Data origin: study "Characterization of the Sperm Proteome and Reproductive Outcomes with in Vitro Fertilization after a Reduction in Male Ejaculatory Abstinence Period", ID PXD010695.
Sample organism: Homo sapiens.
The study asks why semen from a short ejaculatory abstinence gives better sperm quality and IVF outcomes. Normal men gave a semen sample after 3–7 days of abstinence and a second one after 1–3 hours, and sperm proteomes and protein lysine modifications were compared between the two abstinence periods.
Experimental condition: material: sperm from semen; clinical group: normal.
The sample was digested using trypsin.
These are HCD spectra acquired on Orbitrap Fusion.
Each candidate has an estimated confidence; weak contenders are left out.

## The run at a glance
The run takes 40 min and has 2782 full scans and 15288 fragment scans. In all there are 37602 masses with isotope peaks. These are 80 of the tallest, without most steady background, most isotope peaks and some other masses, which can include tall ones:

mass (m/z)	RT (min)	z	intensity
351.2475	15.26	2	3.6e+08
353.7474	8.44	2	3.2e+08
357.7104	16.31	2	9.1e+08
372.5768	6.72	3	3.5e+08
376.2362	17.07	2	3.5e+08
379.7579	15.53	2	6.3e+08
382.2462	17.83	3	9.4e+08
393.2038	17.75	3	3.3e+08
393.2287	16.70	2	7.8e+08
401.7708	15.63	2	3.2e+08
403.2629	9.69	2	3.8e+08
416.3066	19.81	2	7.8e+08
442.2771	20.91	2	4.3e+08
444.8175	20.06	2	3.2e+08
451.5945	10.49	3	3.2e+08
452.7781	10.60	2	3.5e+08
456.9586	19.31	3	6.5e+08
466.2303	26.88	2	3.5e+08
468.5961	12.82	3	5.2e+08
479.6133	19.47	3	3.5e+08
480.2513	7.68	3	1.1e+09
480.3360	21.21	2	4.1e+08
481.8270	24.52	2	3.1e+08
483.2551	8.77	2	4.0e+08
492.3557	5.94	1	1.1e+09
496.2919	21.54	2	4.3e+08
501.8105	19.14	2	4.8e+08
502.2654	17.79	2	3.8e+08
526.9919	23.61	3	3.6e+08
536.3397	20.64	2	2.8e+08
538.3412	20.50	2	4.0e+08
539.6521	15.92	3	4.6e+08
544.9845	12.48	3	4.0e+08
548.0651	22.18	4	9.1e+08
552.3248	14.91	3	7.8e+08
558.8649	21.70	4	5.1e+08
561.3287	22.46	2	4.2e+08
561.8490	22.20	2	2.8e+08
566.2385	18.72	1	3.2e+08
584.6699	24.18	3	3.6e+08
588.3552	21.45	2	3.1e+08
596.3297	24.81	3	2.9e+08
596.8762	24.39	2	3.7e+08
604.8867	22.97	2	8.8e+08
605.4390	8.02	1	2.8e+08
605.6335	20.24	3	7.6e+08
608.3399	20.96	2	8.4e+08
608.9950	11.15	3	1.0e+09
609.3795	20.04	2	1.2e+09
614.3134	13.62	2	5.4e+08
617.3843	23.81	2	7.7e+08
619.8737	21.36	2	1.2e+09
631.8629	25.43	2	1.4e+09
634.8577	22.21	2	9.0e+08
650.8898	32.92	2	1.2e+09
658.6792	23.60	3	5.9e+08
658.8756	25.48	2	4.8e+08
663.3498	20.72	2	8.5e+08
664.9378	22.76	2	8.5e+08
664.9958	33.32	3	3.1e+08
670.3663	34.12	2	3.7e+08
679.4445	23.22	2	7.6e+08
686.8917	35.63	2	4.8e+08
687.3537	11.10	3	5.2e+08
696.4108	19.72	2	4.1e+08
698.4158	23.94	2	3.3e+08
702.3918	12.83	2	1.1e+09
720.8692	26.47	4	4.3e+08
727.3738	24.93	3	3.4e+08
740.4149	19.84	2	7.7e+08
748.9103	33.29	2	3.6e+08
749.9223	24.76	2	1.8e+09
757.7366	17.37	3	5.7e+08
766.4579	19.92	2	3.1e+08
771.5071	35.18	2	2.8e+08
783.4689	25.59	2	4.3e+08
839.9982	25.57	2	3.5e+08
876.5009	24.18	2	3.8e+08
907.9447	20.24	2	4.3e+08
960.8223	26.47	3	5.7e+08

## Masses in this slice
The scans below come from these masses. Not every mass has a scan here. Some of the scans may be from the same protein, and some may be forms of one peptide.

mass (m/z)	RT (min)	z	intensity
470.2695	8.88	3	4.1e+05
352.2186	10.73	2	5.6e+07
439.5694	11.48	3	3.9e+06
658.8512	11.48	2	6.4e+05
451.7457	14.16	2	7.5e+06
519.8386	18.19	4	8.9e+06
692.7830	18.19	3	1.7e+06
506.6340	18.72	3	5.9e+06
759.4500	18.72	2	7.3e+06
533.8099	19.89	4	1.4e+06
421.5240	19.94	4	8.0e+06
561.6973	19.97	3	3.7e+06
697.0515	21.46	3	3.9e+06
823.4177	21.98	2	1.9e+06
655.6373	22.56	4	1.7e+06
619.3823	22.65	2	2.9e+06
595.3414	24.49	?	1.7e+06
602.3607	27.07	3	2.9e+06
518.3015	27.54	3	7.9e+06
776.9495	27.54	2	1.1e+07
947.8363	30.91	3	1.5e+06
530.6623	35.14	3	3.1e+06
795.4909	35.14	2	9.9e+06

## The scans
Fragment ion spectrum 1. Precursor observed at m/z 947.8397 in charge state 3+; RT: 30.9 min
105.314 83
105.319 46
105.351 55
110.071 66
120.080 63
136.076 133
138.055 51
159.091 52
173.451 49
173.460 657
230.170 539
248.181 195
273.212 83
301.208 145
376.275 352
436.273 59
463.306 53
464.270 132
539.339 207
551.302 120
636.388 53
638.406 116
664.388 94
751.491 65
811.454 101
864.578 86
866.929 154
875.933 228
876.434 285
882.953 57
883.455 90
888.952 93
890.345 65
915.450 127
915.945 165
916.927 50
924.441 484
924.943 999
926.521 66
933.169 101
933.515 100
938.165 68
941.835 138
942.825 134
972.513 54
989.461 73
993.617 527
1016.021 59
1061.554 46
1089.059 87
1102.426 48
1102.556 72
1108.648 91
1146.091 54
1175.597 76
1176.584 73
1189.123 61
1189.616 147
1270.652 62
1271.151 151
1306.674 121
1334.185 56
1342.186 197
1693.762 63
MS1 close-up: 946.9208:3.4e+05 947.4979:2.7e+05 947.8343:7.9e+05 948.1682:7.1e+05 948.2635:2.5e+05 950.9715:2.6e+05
Matched peaks: 376.275 y1; 539.339 y2; 638.406 y3; 751.491 y4; 864.578 y5; 993.617 y6; 1108.648 y7; 1089.059 y16²⁺; 1189.123 y18²⁺; 1270.652 y19²⁺; 301.208 b1; 464.270 b2; 551.302 b3; 664.388 b4; 811.454 b5; 1061.554 b7; 1175.597 b8; 866.929 b13²⁺; 924.441 b14²⁺; 273.212 a1; 436.273 a2; 636.388 a4; 941.835 precursor-NH3³⁺; 120.080 immonium F; 136.076 immonium Y; 230.170 cleaved tag; 924.943 b14²⁺ iso1; 1189.616 y18²⁺ iso1; 1271.151 y19²⁺ iso1
Best hit: (tmt)-AYSLFSYNTQGRDN(deam)ELLVYK(tmt) selected as M+1 (0.90)

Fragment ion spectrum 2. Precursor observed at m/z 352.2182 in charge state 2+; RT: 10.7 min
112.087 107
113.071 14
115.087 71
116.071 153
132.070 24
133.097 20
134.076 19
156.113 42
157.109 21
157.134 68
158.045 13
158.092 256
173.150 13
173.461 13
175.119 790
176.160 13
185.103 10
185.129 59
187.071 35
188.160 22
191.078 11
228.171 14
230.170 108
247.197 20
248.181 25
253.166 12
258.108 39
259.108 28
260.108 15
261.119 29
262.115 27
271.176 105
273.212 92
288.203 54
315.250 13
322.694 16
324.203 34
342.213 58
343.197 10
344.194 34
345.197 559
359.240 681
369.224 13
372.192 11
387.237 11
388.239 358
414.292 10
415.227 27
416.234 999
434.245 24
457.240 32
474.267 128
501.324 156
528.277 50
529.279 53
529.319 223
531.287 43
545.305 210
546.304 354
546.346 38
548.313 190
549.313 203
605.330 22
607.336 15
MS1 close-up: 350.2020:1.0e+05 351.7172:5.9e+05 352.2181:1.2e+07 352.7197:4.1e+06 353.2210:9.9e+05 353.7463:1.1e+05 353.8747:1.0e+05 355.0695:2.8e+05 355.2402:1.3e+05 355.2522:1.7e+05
Matched peaks: none made
Best hit: no peptide assigned

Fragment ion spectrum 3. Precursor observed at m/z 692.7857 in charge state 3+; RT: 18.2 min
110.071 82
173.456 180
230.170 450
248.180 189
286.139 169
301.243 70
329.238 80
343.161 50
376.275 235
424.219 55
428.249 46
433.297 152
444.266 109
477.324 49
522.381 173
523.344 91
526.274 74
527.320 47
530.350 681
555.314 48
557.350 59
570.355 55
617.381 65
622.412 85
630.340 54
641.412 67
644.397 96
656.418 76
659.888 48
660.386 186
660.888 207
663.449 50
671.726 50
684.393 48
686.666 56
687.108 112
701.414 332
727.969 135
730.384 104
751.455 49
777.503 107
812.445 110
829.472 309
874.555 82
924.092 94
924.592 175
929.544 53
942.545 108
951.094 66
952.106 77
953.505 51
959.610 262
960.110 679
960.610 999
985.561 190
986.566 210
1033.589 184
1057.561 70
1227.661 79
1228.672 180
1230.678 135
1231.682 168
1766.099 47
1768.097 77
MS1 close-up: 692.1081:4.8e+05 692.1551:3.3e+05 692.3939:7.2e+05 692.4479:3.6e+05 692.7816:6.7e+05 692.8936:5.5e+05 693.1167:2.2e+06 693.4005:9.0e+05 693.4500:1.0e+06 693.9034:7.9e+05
Matched peaks: 376.275 y1; 523.344 y2; 622.412 y3; 751.455 y4; 1033.589 y7; 874.555 y9²⁺; 329.238 b1; 522.381 b3²⁺; 663.449 b6²⁺; 727.969 b7²⁺; 777.503 b8²⁺; 301.243 a1; 687.108 precursor-NH3³⁺; 230.170 cleaved tag
Best hit: (tmt)-VK(tmt)K(tmt)PGQEVFK(tmt) (0.99)

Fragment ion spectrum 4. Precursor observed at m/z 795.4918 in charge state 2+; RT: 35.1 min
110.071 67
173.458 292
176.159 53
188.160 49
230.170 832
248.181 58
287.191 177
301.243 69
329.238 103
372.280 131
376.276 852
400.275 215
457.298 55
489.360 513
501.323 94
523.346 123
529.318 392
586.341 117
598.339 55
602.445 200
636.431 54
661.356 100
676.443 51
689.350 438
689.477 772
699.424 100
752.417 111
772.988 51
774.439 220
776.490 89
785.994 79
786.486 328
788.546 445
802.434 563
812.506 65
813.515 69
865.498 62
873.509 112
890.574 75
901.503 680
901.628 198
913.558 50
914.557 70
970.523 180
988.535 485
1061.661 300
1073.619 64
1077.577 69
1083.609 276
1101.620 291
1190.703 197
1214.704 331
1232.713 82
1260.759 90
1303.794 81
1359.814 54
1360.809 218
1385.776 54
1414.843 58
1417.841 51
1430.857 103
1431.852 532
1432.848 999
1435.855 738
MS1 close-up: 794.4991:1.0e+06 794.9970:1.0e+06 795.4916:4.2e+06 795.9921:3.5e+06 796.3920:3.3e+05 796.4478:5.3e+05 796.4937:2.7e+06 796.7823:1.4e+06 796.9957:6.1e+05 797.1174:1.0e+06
Matched peaks: 376.276 y1; 489.360 y2; 602.445 y3; 689.477 y4; 788.546 y5; 901.628 y6; 1061.661 y7; 1190.703 y8; 1303.794 y9; 287.191 b1; 400.275 b2; 529.318 b3; 689.350 b4; 802.434 b5; 901.503 b6; 988.535 b7; 1101.620 b8; 1214.704 b9; 970.523 b7-H2O; 1083.609 b8-H2O; 372.280 a2; 501.323 a3; 661.356 a4; 774.439 a5; 873.509 a6; 1073.619 a8; 786.486 precursor-H2O²⁺; 230.170 cleaved tag
Best hit: (tmt)-GLEC(cam)LVSILK(tmt) (0.99)

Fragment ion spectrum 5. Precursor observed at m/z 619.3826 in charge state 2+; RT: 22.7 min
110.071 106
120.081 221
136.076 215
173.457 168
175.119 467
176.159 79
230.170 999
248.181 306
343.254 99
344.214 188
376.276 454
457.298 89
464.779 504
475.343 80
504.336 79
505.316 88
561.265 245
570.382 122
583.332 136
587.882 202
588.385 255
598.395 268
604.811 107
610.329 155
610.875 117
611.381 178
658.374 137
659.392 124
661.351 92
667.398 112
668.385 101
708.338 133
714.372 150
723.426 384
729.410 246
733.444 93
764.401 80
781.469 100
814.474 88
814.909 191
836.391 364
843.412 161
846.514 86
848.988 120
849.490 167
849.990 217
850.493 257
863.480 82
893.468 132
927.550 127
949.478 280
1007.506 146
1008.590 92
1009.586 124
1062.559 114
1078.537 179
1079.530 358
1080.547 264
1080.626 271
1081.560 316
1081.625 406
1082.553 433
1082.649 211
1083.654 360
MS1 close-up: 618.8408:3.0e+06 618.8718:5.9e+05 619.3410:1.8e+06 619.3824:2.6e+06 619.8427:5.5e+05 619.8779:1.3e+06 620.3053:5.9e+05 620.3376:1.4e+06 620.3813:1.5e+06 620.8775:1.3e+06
Matched peaks: none made
Best hit: none found

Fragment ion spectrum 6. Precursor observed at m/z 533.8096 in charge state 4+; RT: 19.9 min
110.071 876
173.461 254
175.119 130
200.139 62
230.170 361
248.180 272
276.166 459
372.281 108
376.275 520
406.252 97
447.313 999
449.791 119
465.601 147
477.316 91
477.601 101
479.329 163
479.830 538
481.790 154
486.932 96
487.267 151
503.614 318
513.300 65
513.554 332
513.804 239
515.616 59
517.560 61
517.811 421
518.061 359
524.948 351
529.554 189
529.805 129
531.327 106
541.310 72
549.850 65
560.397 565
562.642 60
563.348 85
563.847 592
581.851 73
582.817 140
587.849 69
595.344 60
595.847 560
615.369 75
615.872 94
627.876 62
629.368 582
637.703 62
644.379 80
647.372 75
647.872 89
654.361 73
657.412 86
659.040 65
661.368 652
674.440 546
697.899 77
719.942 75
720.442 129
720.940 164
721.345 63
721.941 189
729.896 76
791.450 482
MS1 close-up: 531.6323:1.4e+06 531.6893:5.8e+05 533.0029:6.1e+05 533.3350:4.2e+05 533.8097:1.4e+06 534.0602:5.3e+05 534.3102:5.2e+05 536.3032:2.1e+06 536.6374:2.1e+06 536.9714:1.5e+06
Matched peaks: 376.275 y1; 447.313 y2; 560.397 y3; 674.440 y4; 406.252 y5²⁺; 481.790 b4²⁺; 531.327 b5²⁺; 595.847 b6²⁺; 661.368 b7²⁺; 729.896 b8²⁺; 486.932 b8³⁺; 524.948 b9³⁺; 562.642 b10³⁺; 657.412 y4-NH3; 517.811 precursor-CH4SO⁴⁺; 529.554 precursor-NH3⁴⁺; 110.071 immonium H; 230.170 cleaved tag; 487.267 b8³⁺ iso1; 518.061 precursor-CH4SO⁴⁺ iso1; 529.805 precursor-NH3⁴⁺ iso1
Best hit: (tmt)-M(ox)IK(tmt)DVEMHNLAK(tmt) (0.99)

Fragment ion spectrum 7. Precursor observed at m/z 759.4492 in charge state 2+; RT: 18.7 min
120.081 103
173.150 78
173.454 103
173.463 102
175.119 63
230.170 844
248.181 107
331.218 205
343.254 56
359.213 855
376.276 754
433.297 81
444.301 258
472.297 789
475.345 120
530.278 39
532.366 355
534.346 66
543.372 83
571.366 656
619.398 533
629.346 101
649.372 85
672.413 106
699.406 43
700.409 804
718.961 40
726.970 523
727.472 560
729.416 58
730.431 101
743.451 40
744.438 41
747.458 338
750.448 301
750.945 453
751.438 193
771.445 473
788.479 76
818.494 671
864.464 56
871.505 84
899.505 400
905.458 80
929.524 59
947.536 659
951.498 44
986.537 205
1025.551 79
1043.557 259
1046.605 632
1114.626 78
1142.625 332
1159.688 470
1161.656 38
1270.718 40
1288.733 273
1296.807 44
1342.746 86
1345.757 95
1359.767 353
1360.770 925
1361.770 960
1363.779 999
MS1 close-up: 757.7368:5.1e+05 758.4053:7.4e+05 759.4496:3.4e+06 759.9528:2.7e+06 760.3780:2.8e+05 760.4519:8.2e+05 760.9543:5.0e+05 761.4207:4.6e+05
Matched peaks: 376.276 y1; 475.345 y2; 532.366 y3; 619.398 y4; 747.458 y5; 818.494 y6; 947.536 y7; 1046.605 y8; 1159.688 y9; 359.213 b1; 472.297 b2; 571.366 b3; 700.409 b4; 771.445 b5; 899.505 b6; 986.537 b7; 1043.557 b8; 1142.625 b9; 730.431 y5-NH3; 929.524 y7-H2O; 1025.551 b8-H2O; 331.218 a1; 444.301 a2; 543.372 a3; 672.413 a4; 743.451 a5; 871.505 a6; 1114.626 a9; 750.448 precursor-H2O²⁺; 750.945 precursor-NH3²⁺; 230.170 cleaved tag
Best hit: (tmt)-EIVEAQSGVK(tmt) (0.99)

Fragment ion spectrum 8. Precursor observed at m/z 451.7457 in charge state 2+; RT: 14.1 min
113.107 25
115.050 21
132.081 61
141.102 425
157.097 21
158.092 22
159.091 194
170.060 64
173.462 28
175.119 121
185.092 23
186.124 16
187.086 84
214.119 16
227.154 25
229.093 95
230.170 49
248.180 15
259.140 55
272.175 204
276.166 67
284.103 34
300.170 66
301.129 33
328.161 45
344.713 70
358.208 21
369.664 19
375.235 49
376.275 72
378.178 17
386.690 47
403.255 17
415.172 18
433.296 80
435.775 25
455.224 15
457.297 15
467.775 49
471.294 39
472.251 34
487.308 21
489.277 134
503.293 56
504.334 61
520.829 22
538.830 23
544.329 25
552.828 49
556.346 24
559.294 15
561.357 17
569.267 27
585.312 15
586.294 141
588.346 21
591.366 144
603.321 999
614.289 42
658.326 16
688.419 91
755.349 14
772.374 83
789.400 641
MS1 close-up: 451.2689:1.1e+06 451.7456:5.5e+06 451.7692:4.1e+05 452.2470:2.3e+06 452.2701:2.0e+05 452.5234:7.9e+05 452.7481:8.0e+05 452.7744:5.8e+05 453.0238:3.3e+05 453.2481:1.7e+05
Matched peaks: none made
Best hit: none found

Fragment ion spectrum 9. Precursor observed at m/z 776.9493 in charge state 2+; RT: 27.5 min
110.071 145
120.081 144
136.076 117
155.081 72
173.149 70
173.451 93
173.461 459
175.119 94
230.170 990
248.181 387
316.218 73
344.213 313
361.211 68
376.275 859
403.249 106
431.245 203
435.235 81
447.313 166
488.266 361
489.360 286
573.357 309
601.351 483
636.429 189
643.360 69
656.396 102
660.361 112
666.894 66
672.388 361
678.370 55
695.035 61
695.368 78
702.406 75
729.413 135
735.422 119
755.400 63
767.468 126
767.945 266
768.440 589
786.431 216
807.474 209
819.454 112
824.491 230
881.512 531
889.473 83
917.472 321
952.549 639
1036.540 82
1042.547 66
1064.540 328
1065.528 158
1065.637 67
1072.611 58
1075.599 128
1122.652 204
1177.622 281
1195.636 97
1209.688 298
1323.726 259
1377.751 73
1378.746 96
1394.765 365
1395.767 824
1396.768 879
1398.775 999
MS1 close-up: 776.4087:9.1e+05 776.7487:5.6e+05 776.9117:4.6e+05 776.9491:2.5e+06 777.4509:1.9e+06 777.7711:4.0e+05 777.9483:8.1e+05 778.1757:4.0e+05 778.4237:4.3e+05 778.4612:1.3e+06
Matched peaks: 376.275 y1; 489.360 y2; 636.429 y3; 767.468 y4; 824.491 y5; 881.512 y6; 952.549 y7; 1065.637 y8; 1122.652 y9; 1209.688 y10; 344.213 b1; 431.245 b2; 488.266 b3; 601.351 b4; 672.388 b5; 729.413 b6; 786.431 b7; 917.472 b8; 1064.540 b9; 1177.622 b10; 316.218 a1; 403.249 a2; 573.357 a4; 889.473 a8; 1036.540 a9; 767.945 precursor-H2O²⁺; 768.440 precursor-NH3²⁺; 120.081 immonium F; 230.170 cleaved tag
Best hit: (tmt)-NSGIAGGMFLK(tmt) (0.99)

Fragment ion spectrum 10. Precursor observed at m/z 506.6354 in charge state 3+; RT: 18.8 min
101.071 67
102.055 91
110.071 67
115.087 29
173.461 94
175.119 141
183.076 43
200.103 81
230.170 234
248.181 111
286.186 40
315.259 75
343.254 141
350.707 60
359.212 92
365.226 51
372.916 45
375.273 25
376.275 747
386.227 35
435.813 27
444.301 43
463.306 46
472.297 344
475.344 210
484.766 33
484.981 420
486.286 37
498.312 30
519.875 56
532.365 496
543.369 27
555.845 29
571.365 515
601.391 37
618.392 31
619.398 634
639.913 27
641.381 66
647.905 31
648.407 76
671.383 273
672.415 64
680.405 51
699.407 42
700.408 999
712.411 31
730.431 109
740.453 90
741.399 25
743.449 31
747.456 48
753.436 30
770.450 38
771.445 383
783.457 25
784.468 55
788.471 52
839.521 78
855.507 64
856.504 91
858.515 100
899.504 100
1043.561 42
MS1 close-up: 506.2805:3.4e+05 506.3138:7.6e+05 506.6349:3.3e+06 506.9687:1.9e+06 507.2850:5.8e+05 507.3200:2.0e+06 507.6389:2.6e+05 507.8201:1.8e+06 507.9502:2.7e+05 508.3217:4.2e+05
Same neutral mass as scan 7, in a different charge state and at about the same time. Shared peaks include that scan's b5, b6, b8, y1, y2, y3, y4 and y5.
Matched peaks: 376.275 y1; 475.344 y2; 532.365 y3; 619.398 y4; 747.456 y5; 359.212 b1; 472.297 b2; 571.365 b3; 700.408 b4; 771.445 b5; 899.504 b6; 1043.561 b8; 601.391 y4-H2O; 730.431 y5-NH3; 365.226 y5-H2O²⁺; 753.436 b5-H2O; 444.301 a2; 543.369 a3; 672.415 a4; 743.449 a5; 200.103 internal-AQ; 101.071 immonium Q; 102.055 immonium E; 230.170 cleaved tag
Best hit: (tmt)-EIVEAQSGVK(tmt) (0.99)
Probable co-eluting peptide: (tmt)-LPNSVVR, charge 2, m/z 507.32; its peaks: 175.119 y1; 641.381 b4; 671.383 y6; 740.453 b5; 839.521 b6

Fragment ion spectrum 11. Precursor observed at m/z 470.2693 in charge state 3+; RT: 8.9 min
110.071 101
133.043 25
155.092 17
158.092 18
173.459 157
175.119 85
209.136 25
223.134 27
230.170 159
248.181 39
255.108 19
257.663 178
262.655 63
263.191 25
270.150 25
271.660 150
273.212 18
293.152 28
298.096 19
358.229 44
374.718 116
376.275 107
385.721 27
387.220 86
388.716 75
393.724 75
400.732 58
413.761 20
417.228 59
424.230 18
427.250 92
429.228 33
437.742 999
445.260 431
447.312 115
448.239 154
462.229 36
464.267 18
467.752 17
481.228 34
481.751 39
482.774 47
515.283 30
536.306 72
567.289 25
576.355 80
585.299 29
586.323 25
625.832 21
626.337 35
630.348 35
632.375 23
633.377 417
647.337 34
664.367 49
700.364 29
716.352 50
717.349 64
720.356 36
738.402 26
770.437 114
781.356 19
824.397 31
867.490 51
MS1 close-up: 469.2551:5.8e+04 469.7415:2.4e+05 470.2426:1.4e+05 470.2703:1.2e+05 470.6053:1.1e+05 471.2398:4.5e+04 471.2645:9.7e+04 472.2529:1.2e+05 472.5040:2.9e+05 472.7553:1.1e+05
Matched peaks: 376.275 y1; 447.312 y2; 576.355 y3; 633.377 y4; 770.437 y5; 385.721 y5²⁺; 867.490 y6; 482.774 y7²⁺; 358.229 b1; 445.260 b2; 388.716 b5²⁺; 417.228 b6²⁺; 481.751 b7²⁺; 427.250 b2-H2O; 464.267 precursor-H2O³⁺; 110.071 immonium H; 230.170 cleaved tag
Best hit: (tmt)-QSPPHGEAK(tmt) (0.99)

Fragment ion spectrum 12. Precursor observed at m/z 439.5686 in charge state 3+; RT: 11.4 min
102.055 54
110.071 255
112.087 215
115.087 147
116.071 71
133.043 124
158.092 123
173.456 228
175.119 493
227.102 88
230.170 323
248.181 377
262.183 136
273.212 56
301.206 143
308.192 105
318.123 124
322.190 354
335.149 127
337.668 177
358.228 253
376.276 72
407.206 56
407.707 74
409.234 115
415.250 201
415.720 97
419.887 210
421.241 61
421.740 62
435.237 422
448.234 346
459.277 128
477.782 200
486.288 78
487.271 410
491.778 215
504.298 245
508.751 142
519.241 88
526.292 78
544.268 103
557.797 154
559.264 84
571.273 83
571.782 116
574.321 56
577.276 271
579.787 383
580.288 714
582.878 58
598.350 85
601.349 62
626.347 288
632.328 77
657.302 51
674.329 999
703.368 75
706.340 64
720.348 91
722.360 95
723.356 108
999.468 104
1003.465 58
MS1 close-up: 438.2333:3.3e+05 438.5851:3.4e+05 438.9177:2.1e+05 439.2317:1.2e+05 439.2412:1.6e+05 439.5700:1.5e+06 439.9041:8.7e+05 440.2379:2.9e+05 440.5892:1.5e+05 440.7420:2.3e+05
Matched peaks: 175.119 y1; 335.149 y2; 448.234 y3; 577.276 y4; 674.329 y5; 337.668 y5²⁺; 415.720 y6²⁺; 508.751 y8²⁺; 301.206 b1; 358.228 b2; 487.271 b3; 322.190 b4²⁺; 435.237 b6²⁺; 491.778 b7²⁺; 158.092 y1-NH3; 318.123 y2-NH3; 559.264 y4-H2O; 657.302 y5-NH3; 407.206 y6-NH3²⁺; 999.468 y8-NH3; 626.347 b4-NH3; 273.212 a1; 459.277 a3; 227.102 internal-PE; 102.055 immonium E; 112.087 immonium R-NH3; 133.043 immonium C(cam); 230.170 cleaved tag
Best hit: (tmt)-AGERPELC(cam)R (0.99)

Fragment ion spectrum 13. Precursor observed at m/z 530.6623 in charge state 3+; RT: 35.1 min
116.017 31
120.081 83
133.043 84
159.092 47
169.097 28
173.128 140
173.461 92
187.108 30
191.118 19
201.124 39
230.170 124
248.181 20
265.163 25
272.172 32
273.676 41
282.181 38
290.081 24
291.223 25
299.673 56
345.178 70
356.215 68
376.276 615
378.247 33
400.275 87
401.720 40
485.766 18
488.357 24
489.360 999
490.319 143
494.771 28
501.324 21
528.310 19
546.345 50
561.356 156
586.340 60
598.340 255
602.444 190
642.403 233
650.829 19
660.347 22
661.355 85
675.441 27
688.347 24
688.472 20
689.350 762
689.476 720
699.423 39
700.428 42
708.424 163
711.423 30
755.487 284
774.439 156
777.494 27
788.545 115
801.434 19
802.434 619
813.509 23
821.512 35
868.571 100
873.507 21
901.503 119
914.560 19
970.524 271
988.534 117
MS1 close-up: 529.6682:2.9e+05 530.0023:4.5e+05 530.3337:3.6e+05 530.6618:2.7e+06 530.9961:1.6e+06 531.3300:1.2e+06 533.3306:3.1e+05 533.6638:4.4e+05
The same neutral mass as scan 4, at another charge and at about the same time. The peaks in common include that scan's b5, b6, b7, y1, y2, y3, y4 and y5.
Matched peaks: 376.276 y1; 489.360 y2; 602.444 y3; 689.476 y4; 788.545 y5; 400.275 b2; 689.350 b4; 802.434 b5; 901.503 b6; 988.534 b7; 970.524 b7-H2O; 501.324 a3; 661.355 a4; 774.439 a5; 873.507 a6; 169.097 internal-VS-H2O; 173.128 internal-SI-CO; 187.108 internal-VS; 201.124 internal-SI; 290.081 internal-EC(cam); 133.043 immonium C(cam); 230.170 cleaved tag
Best hit: (tmt)-GLEC(cam)LVSILK(tmt) (0.99)

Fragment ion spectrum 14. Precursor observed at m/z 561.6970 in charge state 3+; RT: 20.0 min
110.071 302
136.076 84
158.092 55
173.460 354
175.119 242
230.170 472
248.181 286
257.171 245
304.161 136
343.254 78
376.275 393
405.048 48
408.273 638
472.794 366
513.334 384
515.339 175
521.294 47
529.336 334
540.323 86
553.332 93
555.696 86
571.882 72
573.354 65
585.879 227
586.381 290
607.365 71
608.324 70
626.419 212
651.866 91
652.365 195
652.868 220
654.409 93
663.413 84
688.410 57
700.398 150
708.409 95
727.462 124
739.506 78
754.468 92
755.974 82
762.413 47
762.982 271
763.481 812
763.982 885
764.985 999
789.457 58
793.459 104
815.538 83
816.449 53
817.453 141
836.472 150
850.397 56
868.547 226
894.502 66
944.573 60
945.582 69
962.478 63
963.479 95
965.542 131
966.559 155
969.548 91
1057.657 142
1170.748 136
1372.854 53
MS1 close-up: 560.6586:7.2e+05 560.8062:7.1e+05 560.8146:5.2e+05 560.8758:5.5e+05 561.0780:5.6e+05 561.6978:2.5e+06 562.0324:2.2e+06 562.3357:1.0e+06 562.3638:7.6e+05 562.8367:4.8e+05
Matched peaks: 376.275 y1; 513.334 y2; 257.171 y2²⁺; 626.419 y3; 739.506 y4; 868.547 y5; 343.254 b1; 815.538 b3; 408.273 b3²⁺; 944.573 b4; 472.794 b4²⁺; 1057.657 b5; 529.336 b5²⁺; 1170.748 b6; 585.879 b6²⁺; 654.409 b7²⁺; 555.696 precursor-H2O³⁺; 110.071 immonium H; 230.170 cleaved tag; 586.381 b6²⁺ iso1; 945.582 b4 iso1
Best hit: (tmt)-LK(tmt)DEIIHK(tmt) (0.99)
Probable co-eluting peptide: (tmt)-TLYTQIR, charge 2, m/z 562.34; its peaks: 175.119 y1; 607.365 b3; 708.409 b4; 793.459 y6; 836.472 b5

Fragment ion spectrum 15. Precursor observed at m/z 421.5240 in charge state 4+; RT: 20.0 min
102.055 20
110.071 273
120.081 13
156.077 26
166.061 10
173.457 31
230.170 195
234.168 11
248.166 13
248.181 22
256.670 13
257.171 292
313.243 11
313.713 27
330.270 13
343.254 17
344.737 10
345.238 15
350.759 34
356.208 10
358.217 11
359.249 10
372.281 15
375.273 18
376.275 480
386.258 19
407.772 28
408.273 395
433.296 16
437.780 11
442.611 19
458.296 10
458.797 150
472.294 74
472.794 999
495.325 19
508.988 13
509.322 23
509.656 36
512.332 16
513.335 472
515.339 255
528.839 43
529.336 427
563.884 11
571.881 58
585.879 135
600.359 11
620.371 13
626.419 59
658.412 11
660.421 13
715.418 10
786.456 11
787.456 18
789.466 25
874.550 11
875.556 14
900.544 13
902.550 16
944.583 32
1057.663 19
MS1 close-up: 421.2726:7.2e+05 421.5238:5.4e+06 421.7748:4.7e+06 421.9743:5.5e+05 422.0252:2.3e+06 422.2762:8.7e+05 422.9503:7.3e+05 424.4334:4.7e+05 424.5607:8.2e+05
Same neutral mass as scan 14, at another charge and at about the same time. Shared peaks include scan 14's b4²⁺, b5, b5²⁺, b6²⁺, y1, y2, y2²⁺ and y3.
Matched peaks: 376.275 y1; 513.335 y2; 257.171 y2²⁺; 626.419 y3; 313.713 y3²⁺; 343.254 b1; 350.759 b2²⁺; 408.273 b3²⁺; 944.583 b4; 472.794 b4²⁺; 1057.663 b5; 529.336 b5²⁺; 585.879 b6²⁺; 359.249 y1-NH3; 495.325 y2-H2O; 715.418 internal-K(tmt)DEI; 102.055 immonium E; 110.071 immonium H; 230.170 cleaved tag
Best hit: (tmt)-LK(tmt)DEIIHK(tmt) (0.99)

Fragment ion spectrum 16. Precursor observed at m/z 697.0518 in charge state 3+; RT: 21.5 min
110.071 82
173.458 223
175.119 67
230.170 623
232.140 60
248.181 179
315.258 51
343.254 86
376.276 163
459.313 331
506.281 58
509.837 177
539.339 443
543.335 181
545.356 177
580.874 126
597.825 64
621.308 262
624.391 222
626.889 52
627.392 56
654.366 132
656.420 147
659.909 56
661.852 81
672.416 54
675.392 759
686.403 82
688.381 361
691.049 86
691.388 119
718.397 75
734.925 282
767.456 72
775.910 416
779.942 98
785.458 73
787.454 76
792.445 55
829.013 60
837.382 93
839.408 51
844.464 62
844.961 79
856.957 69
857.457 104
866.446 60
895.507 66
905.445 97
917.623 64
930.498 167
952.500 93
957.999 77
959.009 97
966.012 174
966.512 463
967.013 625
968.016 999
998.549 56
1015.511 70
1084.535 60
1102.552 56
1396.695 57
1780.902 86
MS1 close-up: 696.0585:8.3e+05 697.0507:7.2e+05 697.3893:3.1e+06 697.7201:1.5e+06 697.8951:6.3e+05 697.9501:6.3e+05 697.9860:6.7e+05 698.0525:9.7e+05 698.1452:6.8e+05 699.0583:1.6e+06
Matched peaks: 376.276 y1; 539.339 y2; 654.366 y3; 767.456 y4; 895.507 y5; 626.889 y6²⁺; 734.925 y8²⁺; 792.445 y9²⁺; 856.957 y10²⁺; 506.281 b2; 621.308 b3; 837.382 b5; 597.825 b6²⁺; 661.852 b7²⁺; 718.397 b8²⁺; 775.910 b9²⁺; 691.049 precursor-H2O³⁺; 230.170 cleaved tag; 627.392 y6²⁺ iso1; 691.388 precursor-H2O³⁺ iso1; 857.457 y10²⁺ iso1
Best hit: (tmt)-FEDSEK(tmt)QIDYK(tmt) (0.99)

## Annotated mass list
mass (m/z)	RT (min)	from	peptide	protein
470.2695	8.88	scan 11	(tmt)-QSPPHGEAK(tmt)	ARFGEF1
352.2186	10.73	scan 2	no label	-
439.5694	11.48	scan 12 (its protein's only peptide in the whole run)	(tmt)-AGERPELC(cam)R	PLCG1 (rests on one peptide)
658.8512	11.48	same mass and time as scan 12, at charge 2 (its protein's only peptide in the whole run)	(tmt)-AGERPELC(cam)R	PLCG1 (rests on one peptide)
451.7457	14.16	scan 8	no label	-
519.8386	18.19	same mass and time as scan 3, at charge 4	(tmt)-VK(tmt)K(tmt)PGQEVFK(tmt)	EFHC2
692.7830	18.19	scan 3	(tmt)-VK(tmt)K(tmt)PGQEVFK(tmt)	EFHC2
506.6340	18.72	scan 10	(tmt)-EIVEAQSGVK(tmt)	CFAP43
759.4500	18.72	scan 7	(tmt)-EIVEAQSGVK(tmt)	CFAP43
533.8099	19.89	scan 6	(tmt)-M(ox)IK(tmt)DVEMHNLAK(tmt)	CFAP43
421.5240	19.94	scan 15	(tmt)-LK(tmt)DEIIHK(tmt)	CFAP43
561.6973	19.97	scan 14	(tmt)-LK(tmt)DEIIHK(tmt)	CFAP43
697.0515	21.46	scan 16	(tmt)-FEDSEK(tmt)QIDYK(tmt)	EFHC2
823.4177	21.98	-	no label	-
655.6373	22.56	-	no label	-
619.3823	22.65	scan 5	no label	-
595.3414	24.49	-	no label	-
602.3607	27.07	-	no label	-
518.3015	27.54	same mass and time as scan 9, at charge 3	(tmt)-NSGIAGGMFLK(tmt)	EFHC2
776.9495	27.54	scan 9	(tmt)-NSGIAGGMFLK(tmt)	EFHC2
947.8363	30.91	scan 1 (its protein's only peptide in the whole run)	(tmt)-AYSLFSYNTQGRDN(deam)ELLVYK(tmt) selected as M+1	APCS (rests on one peptide)
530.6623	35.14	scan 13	(tmt)-GLEC(cam)LVSILK(tmt)	ARFGEF1 (or a close relative)
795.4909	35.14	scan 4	(tmt)-GLEC(cam)LVSILK(tmt)	ARFGEF1 (or a close relative)

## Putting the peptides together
- Scans 3, 9 and 16: 3 peptides of EF-hand domain-containing family member C2 (EFHC2, Q5JST6). These scans cover residues 473-483, 487-496 and 682-692 of its 749 residues.
- Scans 4, 11 and 13: 2 peptides of Brefeldin A-inhibited guanine nucleotide-exchange protein 1 (ARFGEF1, Q9Y6D6). These scans cover residues 51-59 and 612-621 of its 1849 residues. 1 of the peptides could also come from a close relative.
- Scans 6, 7, 10, 14 and 15: 3 peptides of Cilia- and flagella-associated protein 43 (CFAP43, Q8NDM7). These scans cover residues 574-581, 863-874 and 940-949 of its 1665 residues.